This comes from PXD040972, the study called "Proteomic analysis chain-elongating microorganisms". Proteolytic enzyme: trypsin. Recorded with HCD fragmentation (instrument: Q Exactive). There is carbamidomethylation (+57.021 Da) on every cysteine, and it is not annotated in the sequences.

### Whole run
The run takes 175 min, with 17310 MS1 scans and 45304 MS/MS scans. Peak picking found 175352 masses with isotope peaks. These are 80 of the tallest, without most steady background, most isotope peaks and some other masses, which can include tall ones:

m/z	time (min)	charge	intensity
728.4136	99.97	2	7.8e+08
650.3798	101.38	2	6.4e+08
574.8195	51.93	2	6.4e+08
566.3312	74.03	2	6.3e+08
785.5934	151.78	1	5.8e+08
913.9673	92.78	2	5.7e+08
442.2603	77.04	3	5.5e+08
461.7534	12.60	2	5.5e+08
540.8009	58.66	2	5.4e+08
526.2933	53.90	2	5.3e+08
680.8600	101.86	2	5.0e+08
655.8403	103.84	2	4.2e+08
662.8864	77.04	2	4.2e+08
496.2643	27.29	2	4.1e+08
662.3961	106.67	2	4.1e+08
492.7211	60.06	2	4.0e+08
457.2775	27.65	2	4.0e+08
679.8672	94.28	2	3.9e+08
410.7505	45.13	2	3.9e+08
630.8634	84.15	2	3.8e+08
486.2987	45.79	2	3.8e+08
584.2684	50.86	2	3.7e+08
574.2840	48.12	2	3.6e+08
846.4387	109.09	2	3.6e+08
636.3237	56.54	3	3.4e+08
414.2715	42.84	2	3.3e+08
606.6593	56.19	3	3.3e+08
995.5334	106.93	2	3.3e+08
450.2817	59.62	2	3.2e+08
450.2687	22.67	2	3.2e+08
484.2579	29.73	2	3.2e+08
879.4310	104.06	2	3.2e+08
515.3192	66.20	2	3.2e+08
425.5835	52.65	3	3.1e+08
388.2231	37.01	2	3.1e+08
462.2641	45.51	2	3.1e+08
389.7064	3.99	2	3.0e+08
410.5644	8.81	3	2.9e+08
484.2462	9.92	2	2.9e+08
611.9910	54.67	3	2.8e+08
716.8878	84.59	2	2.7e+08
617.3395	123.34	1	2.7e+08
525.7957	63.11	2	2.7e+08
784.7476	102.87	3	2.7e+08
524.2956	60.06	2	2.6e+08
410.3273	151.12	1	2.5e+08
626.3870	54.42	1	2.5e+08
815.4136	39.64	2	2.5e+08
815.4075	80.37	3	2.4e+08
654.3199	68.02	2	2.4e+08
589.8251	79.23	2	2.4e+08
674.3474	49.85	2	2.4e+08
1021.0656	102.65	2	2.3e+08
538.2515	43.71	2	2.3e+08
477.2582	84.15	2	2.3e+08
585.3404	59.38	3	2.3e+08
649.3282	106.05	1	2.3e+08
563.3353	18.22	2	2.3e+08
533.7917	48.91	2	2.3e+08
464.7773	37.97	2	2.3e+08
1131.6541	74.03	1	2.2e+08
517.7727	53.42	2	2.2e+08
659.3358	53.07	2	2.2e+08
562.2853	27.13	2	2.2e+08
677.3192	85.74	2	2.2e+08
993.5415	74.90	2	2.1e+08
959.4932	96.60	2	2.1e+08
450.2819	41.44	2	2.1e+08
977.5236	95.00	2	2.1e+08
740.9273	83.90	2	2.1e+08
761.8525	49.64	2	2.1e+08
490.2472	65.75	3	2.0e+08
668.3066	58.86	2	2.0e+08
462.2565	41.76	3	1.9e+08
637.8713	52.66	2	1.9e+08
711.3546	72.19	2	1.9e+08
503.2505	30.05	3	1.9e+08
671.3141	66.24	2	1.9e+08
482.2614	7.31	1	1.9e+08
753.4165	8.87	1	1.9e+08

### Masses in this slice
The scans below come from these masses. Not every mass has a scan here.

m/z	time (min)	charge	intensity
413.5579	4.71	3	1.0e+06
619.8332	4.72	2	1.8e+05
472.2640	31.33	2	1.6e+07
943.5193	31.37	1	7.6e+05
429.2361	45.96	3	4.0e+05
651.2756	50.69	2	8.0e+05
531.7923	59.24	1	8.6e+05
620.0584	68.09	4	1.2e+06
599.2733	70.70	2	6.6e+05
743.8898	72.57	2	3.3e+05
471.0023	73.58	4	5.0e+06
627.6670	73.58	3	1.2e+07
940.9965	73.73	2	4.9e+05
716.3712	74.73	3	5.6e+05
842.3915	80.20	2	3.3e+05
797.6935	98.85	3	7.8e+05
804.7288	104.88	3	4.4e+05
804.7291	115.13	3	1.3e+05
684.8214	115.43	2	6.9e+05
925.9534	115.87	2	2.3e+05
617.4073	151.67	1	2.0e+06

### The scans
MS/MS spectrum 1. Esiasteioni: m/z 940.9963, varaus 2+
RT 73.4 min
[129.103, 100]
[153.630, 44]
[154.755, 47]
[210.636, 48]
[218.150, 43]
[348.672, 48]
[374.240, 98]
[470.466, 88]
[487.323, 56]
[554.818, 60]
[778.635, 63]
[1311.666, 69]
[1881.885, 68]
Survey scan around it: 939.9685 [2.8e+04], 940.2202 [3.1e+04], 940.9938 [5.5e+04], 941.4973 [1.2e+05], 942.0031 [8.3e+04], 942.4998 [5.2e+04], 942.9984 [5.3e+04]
Rank 1: KEAGAISWADEHVIGVAK (about even, 60%)
Peak assignments:
mz,ion
129.103,y1-H2O
218.150,y2
374.240,y4
487.323,y5
1311.666,y12

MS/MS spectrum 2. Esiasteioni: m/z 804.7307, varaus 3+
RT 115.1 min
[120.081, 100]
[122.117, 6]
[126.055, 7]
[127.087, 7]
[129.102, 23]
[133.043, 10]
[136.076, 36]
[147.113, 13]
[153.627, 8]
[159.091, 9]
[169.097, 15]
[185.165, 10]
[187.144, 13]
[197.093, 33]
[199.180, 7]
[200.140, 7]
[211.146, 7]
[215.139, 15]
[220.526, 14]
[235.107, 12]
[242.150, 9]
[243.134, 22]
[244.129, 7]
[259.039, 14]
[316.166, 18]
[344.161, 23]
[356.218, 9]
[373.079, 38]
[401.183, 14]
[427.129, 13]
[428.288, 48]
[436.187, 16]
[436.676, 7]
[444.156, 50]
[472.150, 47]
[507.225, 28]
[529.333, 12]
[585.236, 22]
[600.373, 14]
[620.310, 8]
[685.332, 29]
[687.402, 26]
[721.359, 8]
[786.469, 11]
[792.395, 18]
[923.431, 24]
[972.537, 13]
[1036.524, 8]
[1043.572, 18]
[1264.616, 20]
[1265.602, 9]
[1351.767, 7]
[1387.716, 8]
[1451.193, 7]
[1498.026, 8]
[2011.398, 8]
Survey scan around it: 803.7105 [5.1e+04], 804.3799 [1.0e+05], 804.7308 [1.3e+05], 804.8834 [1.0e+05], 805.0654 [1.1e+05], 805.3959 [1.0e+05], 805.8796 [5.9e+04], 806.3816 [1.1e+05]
Rank 1: CDNVILVN[Deamidated]GYGYADAVSATPLAK (more likely than not, 80%); alternatively CDN[Deamidated]VILVNGYGYADAVSATPLAK (less likely, 5%)
Peak assignments for the first candidate:
mz,ion
129.102,y1-H2O
133.043,a1
136.076,imm(Y)
147.113,y1
200.140,y2-H2O
373.079,b3-NH3
428.288,y4
472.150,b4-NH3
529.333,y5
585.236,b5-NH3
600.373,y6
687.402,y7
786.469,y8
972.537,y10
1043.572,y11

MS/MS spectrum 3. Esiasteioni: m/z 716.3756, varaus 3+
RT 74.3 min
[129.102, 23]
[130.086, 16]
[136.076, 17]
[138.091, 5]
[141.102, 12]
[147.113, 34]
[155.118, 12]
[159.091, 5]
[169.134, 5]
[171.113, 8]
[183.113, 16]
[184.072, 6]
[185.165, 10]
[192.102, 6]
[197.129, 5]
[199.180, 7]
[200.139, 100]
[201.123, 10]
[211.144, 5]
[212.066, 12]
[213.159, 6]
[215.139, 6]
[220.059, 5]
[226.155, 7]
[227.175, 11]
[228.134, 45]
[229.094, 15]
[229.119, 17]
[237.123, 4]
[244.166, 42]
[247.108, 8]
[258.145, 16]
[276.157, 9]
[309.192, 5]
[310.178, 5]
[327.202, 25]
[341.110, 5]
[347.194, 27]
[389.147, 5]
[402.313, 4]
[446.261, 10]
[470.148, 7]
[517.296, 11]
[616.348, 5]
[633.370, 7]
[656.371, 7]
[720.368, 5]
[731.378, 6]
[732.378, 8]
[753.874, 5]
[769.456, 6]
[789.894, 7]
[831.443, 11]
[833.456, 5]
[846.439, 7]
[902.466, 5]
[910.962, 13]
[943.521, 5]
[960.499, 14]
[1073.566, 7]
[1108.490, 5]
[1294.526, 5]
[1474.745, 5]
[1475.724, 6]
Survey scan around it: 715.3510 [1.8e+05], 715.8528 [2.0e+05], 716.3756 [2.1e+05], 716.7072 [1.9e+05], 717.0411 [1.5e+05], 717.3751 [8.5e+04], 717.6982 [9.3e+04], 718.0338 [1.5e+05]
Rank 1: NLVELGGANRYETNVAVAEK (almost certain, 99%)
Peak assignments:
mz,ion
129.102,y1-H2O
130.086,y1-NH3
136.076,imm(Y)
147.113,y1
171.113,int(LG)
185.165,int(LV-CO)
200.139,a2
201.123,int(VE-CO)
213.159,int(LV)
228.134,b2
229.119,int(VE)
258.145,y2-H2O
276.157,y2
309.192,b3-H2O
310.178,b3-NH3
327.202,b3
347.194,y3
446.261,y4
517.296,y5
789.894,y15++
846.439,y16++
910.962,y17++
960.499,y9

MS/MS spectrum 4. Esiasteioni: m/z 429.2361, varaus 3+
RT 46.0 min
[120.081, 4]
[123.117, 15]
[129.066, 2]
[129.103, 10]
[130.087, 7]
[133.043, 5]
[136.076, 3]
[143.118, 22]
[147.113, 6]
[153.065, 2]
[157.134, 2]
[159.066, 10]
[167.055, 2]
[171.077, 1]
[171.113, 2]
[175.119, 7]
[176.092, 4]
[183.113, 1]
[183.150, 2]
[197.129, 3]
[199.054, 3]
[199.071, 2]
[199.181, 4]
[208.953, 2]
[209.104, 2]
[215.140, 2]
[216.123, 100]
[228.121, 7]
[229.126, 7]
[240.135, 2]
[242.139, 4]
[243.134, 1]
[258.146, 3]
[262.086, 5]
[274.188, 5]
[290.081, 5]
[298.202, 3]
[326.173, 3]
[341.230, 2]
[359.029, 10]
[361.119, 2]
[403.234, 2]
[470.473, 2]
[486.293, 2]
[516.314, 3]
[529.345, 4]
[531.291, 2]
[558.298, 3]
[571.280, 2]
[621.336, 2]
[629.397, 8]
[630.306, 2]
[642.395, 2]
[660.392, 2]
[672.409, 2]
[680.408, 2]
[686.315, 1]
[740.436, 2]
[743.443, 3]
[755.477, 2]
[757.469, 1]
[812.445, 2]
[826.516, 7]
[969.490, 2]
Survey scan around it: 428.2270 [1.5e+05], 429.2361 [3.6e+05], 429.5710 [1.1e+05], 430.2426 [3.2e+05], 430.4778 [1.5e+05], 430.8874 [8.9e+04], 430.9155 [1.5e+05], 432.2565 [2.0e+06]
Rank 1: GLCEAIRPIEK (almost certain, 99%)
Peak assignments:
mz,ion
129.103,y1-H2O
130.087,y1-NH3
133.043,imm(C(cam))
143.118,a2
147.113,y1
171.113,b2
258.146,y2-H2O
486.293,y4
558.298,y9++
642.395,y5
755.477,y6
826.516,y7

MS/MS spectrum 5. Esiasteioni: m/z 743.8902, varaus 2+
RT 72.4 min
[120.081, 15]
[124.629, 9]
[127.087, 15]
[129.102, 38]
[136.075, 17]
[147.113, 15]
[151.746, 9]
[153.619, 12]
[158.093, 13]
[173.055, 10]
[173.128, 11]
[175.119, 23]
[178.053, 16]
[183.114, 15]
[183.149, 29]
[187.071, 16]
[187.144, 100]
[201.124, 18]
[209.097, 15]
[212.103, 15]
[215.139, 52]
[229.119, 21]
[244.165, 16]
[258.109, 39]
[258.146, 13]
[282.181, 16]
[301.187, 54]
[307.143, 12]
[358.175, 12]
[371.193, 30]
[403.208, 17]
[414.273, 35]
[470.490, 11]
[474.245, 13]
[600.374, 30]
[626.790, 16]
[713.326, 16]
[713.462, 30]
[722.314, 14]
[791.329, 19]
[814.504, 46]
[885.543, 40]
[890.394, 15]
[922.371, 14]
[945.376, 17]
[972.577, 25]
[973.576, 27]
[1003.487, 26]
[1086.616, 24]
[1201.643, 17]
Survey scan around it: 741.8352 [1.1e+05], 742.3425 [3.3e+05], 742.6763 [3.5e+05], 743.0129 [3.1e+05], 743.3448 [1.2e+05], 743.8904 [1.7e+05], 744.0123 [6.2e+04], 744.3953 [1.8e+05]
Rank 1: GDLDNSATLSVIGPK (almost certain, 99%)
Peak assignments:
mz,ion
129.102,y1-H2O
147.113,y1
173.055,b2
244.165,y2
258.146,a3
301.187,y3
414.273,y4
600.374,y6
713.462,y7
814.504,y8
885.543,y9
972.577,y10
973.576,y10 13C
1086.616,y11
1201.643,y12

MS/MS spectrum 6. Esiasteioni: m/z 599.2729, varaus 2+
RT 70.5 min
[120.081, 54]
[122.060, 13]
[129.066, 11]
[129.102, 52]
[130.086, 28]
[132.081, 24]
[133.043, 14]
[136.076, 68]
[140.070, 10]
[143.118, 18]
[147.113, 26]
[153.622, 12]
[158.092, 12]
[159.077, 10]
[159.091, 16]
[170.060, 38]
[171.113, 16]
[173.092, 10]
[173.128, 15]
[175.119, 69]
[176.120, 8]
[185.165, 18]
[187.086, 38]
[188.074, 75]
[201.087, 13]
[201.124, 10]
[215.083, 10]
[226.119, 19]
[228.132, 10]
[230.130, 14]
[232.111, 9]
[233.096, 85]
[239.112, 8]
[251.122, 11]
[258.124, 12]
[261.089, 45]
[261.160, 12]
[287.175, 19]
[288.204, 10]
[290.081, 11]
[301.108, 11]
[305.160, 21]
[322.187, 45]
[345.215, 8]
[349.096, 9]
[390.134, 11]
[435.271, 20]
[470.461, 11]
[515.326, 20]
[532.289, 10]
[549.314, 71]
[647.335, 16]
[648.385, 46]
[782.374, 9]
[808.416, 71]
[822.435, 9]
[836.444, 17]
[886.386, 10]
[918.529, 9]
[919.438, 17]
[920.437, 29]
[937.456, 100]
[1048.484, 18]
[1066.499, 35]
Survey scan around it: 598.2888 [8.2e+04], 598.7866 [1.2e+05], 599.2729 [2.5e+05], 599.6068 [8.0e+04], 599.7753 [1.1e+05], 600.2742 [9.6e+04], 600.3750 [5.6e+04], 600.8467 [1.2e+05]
Rank 1: MEECVNLFR (almost certain, 99%)
Peak assignments:
mz,ion
120.081,imm(F)
133.043,imm(C(cam))
158.092,y1-NH3
175.119,y1
176.120,y1 13C
233.096,a2
261.089,b2
261.160,int(LF)
290.081,int(EC)
305.160,y2-NH3
322.187,y2
390.134,b3
435.271,y3
532.289,y4-NH3
549.314,y4
648.385,y5
808.416,y6
919.438,y7-H2O
920.437,y7-NH3
937.456,y7
1048.484,y8-H2O
1066.499,y8

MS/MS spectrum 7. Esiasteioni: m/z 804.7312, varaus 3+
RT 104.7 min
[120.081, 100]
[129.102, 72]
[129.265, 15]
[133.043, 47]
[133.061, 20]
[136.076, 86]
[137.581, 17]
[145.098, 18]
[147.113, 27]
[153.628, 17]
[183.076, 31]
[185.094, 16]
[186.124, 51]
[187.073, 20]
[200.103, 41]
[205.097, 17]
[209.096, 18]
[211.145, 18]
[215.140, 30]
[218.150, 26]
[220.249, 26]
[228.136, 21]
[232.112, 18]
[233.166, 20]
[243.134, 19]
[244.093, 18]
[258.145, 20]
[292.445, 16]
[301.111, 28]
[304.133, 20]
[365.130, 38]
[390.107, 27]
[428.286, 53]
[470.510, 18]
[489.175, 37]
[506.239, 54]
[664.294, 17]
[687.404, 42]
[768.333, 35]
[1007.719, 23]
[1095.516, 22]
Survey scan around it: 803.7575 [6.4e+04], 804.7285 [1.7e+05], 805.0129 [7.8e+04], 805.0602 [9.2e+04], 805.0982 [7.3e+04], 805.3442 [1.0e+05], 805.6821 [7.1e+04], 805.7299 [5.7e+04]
Rank 1: CDNVILVN[Deamidated]GYGYADAVSATPLAK (more likely than not, 80%); alternatively CDNVILVNGYGYADAVSATPLAK via the M+1 peak (less likely, 5%)
Peak assignments for the first candidate:
mz,ion
129.102,y1-H2O
133.043,a1
136.076,imm(Y)
147.113,y1
218.150,y2
258.145,int(AVS)
390.107,b3
428.286,y4
489.175,b4
687.404,y7

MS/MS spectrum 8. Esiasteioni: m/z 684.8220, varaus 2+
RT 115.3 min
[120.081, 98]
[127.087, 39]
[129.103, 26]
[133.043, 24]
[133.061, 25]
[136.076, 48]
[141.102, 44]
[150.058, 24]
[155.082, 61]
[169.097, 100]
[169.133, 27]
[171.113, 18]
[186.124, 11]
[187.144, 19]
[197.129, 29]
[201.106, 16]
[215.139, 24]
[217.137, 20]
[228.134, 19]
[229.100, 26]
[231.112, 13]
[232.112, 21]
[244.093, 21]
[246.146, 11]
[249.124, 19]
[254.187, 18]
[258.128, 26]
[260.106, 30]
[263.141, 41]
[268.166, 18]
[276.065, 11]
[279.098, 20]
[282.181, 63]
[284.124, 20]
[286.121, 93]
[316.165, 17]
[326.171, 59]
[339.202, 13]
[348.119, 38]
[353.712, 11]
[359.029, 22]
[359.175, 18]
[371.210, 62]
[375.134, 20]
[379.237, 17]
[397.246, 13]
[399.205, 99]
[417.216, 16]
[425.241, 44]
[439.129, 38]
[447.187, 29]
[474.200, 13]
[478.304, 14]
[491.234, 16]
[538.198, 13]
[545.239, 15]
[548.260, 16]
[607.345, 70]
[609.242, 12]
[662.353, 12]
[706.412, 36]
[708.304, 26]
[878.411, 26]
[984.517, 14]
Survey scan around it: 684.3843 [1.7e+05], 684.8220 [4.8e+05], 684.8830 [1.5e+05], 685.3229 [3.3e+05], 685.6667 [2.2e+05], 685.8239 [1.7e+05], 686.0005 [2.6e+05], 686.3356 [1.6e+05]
Rank 1: YDCVVAIGPMIM (highly likely, 90%)
Peak assignments:
mz,ion
133.043,imm(C(cam))
136.076,imm(Y)
150.058,y1
263.141,y2
279.098,b2
439.129,b3
491.234,y4
538.198,b4
548.260,y5
708.304,b6
878.411,b8

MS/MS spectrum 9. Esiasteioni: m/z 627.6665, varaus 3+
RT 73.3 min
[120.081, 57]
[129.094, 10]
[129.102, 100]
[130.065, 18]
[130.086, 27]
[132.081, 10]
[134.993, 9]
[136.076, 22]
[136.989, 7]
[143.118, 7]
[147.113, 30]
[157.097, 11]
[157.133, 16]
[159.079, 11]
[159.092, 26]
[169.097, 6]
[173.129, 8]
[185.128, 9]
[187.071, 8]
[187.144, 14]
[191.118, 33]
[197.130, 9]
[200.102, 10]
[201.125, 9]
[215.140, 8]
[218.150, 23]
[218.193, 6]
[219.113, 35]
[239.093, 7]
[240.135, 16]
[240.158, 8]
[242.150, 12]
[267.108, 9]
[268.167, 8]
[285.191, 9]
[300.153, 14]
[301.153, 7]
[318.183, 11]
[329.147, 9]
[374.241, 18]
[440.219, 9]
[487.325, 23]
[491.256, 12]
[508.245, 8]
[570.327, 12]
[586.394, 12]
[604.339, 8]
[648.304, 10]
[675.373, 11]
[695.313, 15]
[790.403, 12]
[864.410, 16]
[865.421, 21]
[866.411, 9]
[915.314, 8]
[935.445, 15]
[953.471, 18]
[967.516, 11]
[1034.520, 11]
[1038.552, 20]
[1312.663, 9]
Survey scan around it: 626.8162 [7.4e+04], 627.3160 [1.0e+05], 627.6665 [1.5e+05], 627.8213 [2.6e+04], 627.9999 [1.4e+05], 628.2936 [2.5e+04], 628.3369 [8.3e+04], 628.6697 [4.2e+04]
Rank 1: KEAGAISWADEHVIGVAK (highly likely, 90%)
Peak assignments:
mz,ion
129.102,y1-H2O
130.086,y1-NH3
147.113,y1
159.092,imm(W)
200.102,int(AGA)
201.125,y2-NH3
218.150,y2
240.135,b2-H2O
242.150,int(GAI)
285.191,y6-NH3++
329.147,int(EAGA)
374.241,y4
440.219,b5-NH3
487.325,y5
570.327,b6
586.394,y6
648.304,b12++
967.516,y9
1038.552,y10

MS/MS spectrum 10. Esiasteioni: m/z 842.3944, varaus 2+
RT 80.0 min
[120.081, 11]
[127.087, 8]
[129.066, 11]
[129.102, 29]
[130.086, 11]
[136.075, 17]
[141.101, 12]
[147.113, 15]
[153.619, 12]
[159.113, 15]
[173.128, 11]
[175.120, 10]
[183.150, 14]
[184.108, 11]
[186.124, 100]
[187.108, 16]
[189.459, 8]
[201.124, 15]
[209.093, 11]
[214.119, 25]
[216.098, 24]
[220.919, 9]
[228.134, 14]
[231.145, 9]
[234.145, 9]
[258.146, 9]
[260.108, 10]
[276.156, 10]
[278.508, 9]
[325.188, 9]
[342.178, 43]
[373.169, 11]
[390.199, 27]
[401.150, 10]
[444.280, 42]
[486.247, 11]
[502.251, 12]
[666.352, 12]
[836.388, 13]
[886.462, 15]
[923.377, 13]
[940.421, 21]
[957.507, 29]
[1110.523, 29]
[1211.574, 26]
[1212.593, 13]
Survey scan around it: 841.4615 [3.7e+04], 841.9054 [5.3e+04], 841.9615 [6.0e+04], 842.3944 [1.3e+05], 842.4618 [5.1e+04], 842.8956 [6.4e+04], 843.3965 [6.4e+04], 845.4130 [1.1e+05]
Rank 1: NVQMTGINCYLNEK (almost certain, 99%)
Peak assignments:
mz,ion
129.102,y1-H2O
130.086,y1-NH3
136.075,imm(Y)
147.113,y1
186.124,a2
214.119,b2
228.134,int(VQ)
258.146,y2-H2O
260.108,int(QM)
276.156,y2
342.178,b3
373.169,y3-NH3
390.199,y3
666.352,y5
940.421,y7
1110.523,y9
1211.574,y10

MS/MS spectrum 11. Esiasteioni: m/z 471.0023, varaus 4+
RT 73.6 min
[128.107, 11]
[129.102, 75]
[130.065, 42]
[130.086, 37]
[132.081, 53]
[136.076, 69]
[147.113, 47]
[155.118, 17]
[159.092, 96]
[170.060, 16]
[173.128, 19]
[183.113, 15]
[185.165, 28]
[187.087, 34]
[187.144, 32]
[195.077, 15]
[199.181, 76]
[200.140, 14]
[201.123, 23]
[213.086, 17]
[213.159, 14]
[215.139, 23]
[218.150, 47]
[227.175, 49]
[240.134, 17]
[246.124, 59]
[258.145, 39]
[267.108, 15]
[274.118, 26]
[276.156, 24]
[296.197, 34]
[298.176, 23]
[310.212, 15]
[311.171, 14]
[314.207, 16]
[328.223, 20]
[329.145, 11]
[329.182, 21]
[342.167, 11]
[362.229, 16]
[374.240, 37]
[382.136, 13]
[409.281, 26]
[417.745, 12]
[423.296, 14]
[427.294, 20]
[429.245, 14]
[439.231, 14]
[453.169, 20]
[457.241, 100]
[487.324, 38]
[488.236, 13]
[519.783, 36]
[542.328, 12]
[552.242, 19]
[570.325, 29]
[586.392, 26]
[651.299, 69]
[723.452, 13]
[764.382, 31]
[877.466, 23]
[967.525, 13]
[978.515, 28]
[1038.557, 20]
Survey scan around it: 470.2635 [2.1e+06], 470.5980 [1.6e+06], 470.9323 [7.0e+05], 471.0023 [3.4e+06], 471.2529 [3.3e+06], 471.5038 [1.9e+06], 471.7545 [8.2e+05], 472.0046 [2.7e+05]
Same neutral mass as scan 9, in a different charge state and at about the same time. Shared peaks include that scan's b6, y1, y2, y4, y5, y6, y9 and y10.
Rank 1: KEAGAISWADEHVIGVAK (almost certain, 99%)
Peak assignments:
mz,ion
129.102,y1-H2O
130.086,y1-NH3
147.113,y1
159.092,imm(W)
200.140,y2-H2O
201.123,y2-NH3
218.150,y2
240.134,b2-H2O
258.145,b2
311.171,b3-H2O
329.145,int(EAGA)
329.182,b3
362.229,y7++
374.240,y4
382.136,int(DEH)
417.745,y8-H2O++
429.245,a5
439.231,b5-H2O
457.241,b5
487.324,y5
519.783,y10++
542.328,a6
570.325,b6
586.392,y6
723.452,y7
967.525,y9
1038.557,y10

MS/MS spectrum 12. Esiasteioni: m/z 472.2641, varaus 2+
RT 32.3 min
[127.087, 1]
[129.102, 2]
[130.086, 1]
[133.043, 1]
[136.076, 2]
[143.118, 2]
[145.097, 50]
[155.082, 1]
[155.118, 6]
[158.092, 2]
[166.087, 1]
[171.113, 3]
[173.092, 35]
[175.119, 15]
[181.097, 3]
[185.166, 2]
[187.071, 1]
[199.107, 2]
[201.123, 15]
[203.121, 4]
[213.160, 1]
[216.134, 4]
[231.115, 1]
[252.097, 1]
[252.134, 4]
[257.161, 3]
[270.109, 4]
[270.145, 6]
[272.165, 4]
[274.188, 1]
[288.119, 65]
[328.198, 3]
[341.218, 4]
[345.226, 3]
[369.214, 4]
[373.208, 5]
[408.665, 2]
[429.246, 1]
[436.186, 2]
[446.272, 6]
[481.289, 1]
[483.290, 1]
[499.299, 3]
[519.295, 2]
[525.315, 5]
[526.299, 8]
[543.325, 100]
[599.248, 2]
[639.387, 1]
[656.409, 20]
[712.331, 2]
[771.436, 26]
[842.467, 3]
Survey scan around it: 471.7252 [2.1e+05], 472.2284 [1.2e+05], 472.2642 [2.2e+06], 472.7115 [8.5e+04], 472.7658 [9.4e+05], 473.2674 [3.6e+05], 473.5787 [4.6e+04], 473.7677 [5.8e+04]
Rank 1: TADIPTAVR (almost certain, 99%)
Peak assignments:
mz,ion
143.118,int(AV-CO)
145.097,a2
155.082,b2-H2O
158.092,y1-NH3
171.113,int(AV)
173.092,b2
175.119,y1
181.097,int(PT-H2O)
187.071,int(AD)
199.107,int(PT)
252.134,int(PTA-H2O)
257.161,y2-NH3
270.109,b3-H2O
270.145,int(PTA)
272.165,y5++
274.188,y2
288.119,b3
328.198,y3-NH3
345.226,y3
369.214,int(PTAV)
429.246,y4-NH3
446.272,y4
525.315,y5-H2O
526.299,y5-NH3
543.325,y5
639.387,y6-NH3
656.409,y6
771.436,y7
842.467,y8

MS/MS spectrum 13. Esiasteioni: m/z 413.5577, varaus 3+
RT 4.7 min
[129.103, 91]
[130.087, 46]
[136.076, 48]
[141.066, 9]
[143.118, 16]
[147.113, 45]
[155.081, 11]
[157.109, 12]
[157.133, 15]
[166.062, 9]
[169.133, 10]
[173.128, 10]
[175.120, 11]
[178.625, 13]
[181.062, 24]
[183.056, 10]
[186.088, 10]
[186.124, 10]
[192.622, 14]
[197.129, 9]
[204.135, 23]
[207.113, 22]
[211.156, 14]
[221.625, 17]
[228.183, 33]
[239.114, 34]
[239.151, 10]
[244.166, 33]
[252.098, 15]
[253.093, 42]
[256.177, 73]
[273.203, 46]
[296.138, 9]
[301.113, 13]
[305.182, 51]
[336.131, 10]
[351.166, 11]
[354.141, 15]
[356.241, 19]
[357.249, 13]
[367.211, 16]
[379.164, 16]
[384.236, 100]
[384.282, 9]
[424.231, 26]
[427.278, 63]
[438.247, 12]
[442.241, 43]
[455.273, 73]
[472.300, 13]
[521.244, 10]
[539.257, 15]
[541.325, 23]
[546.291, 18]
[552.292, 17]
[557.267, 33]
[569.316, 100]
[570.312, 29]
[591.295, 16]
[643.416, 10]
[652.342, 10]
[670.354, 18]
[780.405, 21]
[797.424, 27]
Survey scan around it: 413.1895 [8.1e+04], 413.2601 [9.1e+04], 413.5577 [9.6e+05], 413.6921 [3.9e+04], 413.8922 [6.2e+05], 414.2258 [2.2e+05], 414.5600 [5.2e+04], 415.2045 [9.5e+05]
Rank 1: RVQANLDHTGK (almost certain, 99%)
Peak assignments:
mz,ion
129.103,y1-H2O
130.087,y1-NH3
147.113,y1
186.088,int(AN)
186.124,y2-H2O
192.622,b3++
204.135,y2
221.625,y4++
228.183,a2
239.114,int(HT)
239.151,b2-NH3
253.093,int(DH)
256.177,b2
296.138,int(HTG)
305.182,y3
336.131,int(DHT-H2O)
354.141,int(DHT)
356.241,a3
367.211,b3-NH3
384.236,b3
424.231,y4-H2O
427.278,a4
438.247,b4-NH3
442.241,y4
455.273,b4
539.257,y5-H2O
541.325,a5
552.292,b5-NH3
557.267,y5
569.316,b5
652.342,y6-H2O
670.354,y6
780.405,b7-NH3
797.424,b7

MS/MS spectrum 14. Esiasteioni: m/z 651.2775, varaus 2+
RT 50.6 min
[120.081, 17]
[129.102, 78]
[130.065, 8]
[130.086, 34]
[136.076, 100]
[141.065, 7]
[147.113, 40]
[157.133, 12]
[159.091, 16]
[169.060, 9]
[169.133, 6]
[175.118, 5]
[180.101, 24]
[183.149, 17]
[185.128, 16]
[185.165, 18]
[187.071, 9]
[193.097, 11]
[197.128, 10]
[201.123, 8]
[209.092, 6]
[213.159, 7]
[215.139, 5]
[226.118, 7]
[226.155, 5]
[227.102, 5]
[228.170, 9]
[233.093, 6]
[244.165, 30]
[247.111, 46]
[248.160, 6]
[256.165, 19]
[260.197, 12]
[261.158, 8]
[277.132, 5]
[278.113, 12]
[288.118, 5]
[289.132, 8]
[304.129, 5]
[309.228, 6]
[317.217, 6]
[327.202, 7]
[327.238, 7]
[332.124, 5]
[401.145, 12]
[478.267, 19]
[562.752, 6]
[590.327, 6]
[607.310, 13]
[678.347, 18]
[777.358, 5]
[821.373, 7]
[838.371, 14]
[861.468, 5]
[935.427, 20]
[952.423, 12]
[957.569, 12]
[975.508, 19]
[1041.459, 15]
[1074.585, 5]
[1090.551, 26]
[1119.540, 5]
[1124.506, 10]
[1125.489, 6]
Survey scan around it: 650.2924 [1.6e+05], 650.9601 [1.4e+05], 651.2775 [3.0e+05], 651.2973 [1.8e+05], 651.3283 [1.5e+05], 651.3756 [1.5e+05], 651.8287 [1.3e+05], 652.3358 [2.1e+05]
Rank 1: EGYNCAESMIK (almost certain, 99%)
Peak assignments:
mz,ion
129.102,y1-H2O
130.086,y1-NH3
136.076,imm(Y)
147.113,y1
169.060,b2-H2O
187.071,b2
260.197,y2
288.118,int(AES)
332.124,b3-H2O
478.267,y4
607.310,y5
678.347,y6
838.371,y7
952.423,y8

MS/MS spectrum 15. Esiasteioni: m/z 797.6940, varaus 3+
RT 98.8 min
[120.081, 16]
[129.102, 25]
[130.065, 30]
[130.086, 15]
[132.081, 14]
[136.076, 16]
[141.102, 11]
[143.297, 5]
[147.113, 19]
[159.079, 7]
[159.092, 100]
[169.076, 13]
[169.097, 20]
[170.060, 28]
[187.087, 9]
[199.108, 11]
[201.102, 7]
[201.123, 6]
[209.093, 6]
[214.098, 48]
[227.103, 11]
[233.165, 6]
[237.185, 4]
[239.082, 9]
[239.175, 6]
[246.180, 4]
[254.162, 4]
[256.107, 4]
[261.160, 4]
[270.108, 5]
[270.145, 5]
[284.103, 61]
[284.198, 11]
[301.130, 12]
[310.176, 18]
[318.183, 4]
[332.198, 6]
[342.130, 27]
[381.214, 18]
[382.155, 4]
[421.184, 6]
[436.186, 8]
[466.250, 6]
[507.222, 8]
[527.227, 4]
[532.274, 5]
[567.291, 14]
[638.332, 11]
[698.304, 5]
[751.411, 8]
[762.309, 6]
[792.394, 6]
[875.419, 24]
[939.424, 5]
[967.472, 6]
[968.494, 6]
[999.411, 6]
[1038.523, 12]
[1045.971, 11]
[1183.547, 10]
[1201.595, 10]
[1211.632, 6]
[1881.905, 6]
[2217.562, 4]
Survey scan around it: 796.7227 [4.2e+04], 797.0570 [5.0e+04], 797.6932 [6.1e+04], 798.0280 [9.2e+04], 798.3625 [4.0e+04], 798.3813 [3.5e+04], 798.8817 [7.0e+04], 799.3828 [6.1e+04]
Rank 1: WNPEDPGEHQYATDIAWAYK (almost certain, 99%)
Peak assignments:
mz,ion
129.102,y1-H2O
130.086,y1-NH3
136.076,imm(Y)
147.113,y1
159.092,imm(W)
199.108,int(PE-CO)
209.093,int(PE-H2O)
227.103,int(PE)
270.108,int(DPG)
284.103,b2-NH3
301.130,b2
310.176,y2
342.130,int(PED)
381.214,y3
421.184,int(PGEH)
527.227,b4
567.291,y4
638.332,y5
751.411,y6
875.419,y15++
967.472,y8
1038.523,y9
1045.971,y18++
1201.595,y10

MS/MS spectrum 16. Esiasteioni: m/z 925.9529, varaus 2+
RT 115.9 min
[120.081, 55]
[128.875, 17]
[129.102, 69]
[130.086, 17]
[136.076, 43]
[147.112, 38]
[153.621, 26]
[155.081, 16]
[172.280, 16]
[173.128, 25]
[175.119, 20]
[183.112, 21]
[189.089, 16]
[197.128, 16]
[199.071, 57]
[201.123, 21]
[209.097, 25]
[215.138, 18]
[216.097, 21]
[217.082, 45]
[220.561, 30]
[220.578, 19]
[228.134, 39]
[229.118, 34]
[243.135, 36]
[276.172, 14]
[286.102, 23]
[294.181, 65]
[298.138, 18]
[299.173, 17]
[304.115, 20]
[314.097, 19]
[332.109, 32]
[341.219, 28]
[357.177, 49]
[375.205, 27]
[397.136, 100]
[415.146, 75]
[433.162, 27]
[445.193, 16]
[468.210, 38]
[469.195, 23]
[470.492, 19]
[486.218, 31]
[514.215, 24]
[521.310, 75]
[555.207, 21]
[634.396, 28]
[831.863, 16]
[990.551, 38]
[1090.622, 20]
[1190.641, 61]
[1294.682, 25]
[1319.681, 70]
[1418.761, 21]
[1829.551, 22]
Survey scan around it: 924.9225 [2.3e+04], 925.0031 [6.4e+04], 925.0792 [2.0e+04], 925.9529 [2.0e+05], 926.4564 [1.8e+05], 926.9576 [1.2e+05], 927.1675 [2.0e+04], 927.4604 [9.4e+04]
Rank 1: ESDTVEAENELINIFK (almost certain, 99%)
Peak assignments:
mz,ion
120.081,imm(F)
129.102,y1-H2O
130.086,y1-NH3
147.112,y1
173.128,int(TV-CO)
183.112,int(TV-H2O)
189.089,a2
199.071,b2-H2O
201.123,int(TV)
215.138,int(EL-CO)
217.082,b2
228.134,int(IN)
229.118,int(VE)
243.135,int(EL)
276.172,y2-H2O
294.181,y2
304.115,a3
314.097,b3-H2O
332.109,b3
341.219,int(LIN)
357.177,int(NEL)
375.205,int(NIF)
415.146,b4-H2O
433.162,b4
445.193,int(DTVE)
486.218,int(ENEL)
514.215,b5-H2O
521.310,y4
634.396,y5
990.551,y8
1190.641,y10
1319.681,y11
1418.761,y12

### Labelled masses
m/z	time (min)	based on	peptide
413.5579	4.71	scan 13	RVQANLDHTGK
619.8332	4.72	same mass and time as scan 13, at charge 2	RVQANLDHTGK
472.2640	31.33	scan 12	TADIPTAVR
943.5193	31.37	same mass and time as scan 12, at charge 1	TADIPTAVR
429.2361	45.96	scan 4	GLCEAIRPIEK
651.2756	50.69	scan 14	EGYNCAESMIK
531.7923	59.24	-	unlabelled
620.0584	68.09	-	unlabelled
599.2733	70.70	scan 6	MEECVNLFR
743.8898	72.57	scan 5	GDLDNSATLSVIGPK
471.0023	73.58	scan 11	KEAGAISWADEHVIGVAK
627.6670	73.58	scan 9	KEAGAISWADEHVIGVAK
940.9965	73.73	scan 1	KEAGAISWADEHVIGVAK (uncertain)
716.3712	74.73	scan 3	NLVELGGANRYETNVAVAEK
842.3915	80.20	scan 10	NVQMTGINCYLNEK
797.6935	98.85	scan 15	WNPEDPGEHQYATDIAWAYK
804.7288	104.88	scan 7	CDNVILVN[Deamidated]GYGYADAVSATPLAK (uncertain)
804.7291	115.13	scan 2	CDNVILVN[Deamidated]GYGYADAVSATPLAK (uncertain)
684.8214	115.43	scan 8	YDCVVAIGPMIM
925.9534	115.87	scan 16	ESDTVEAENELINIFK
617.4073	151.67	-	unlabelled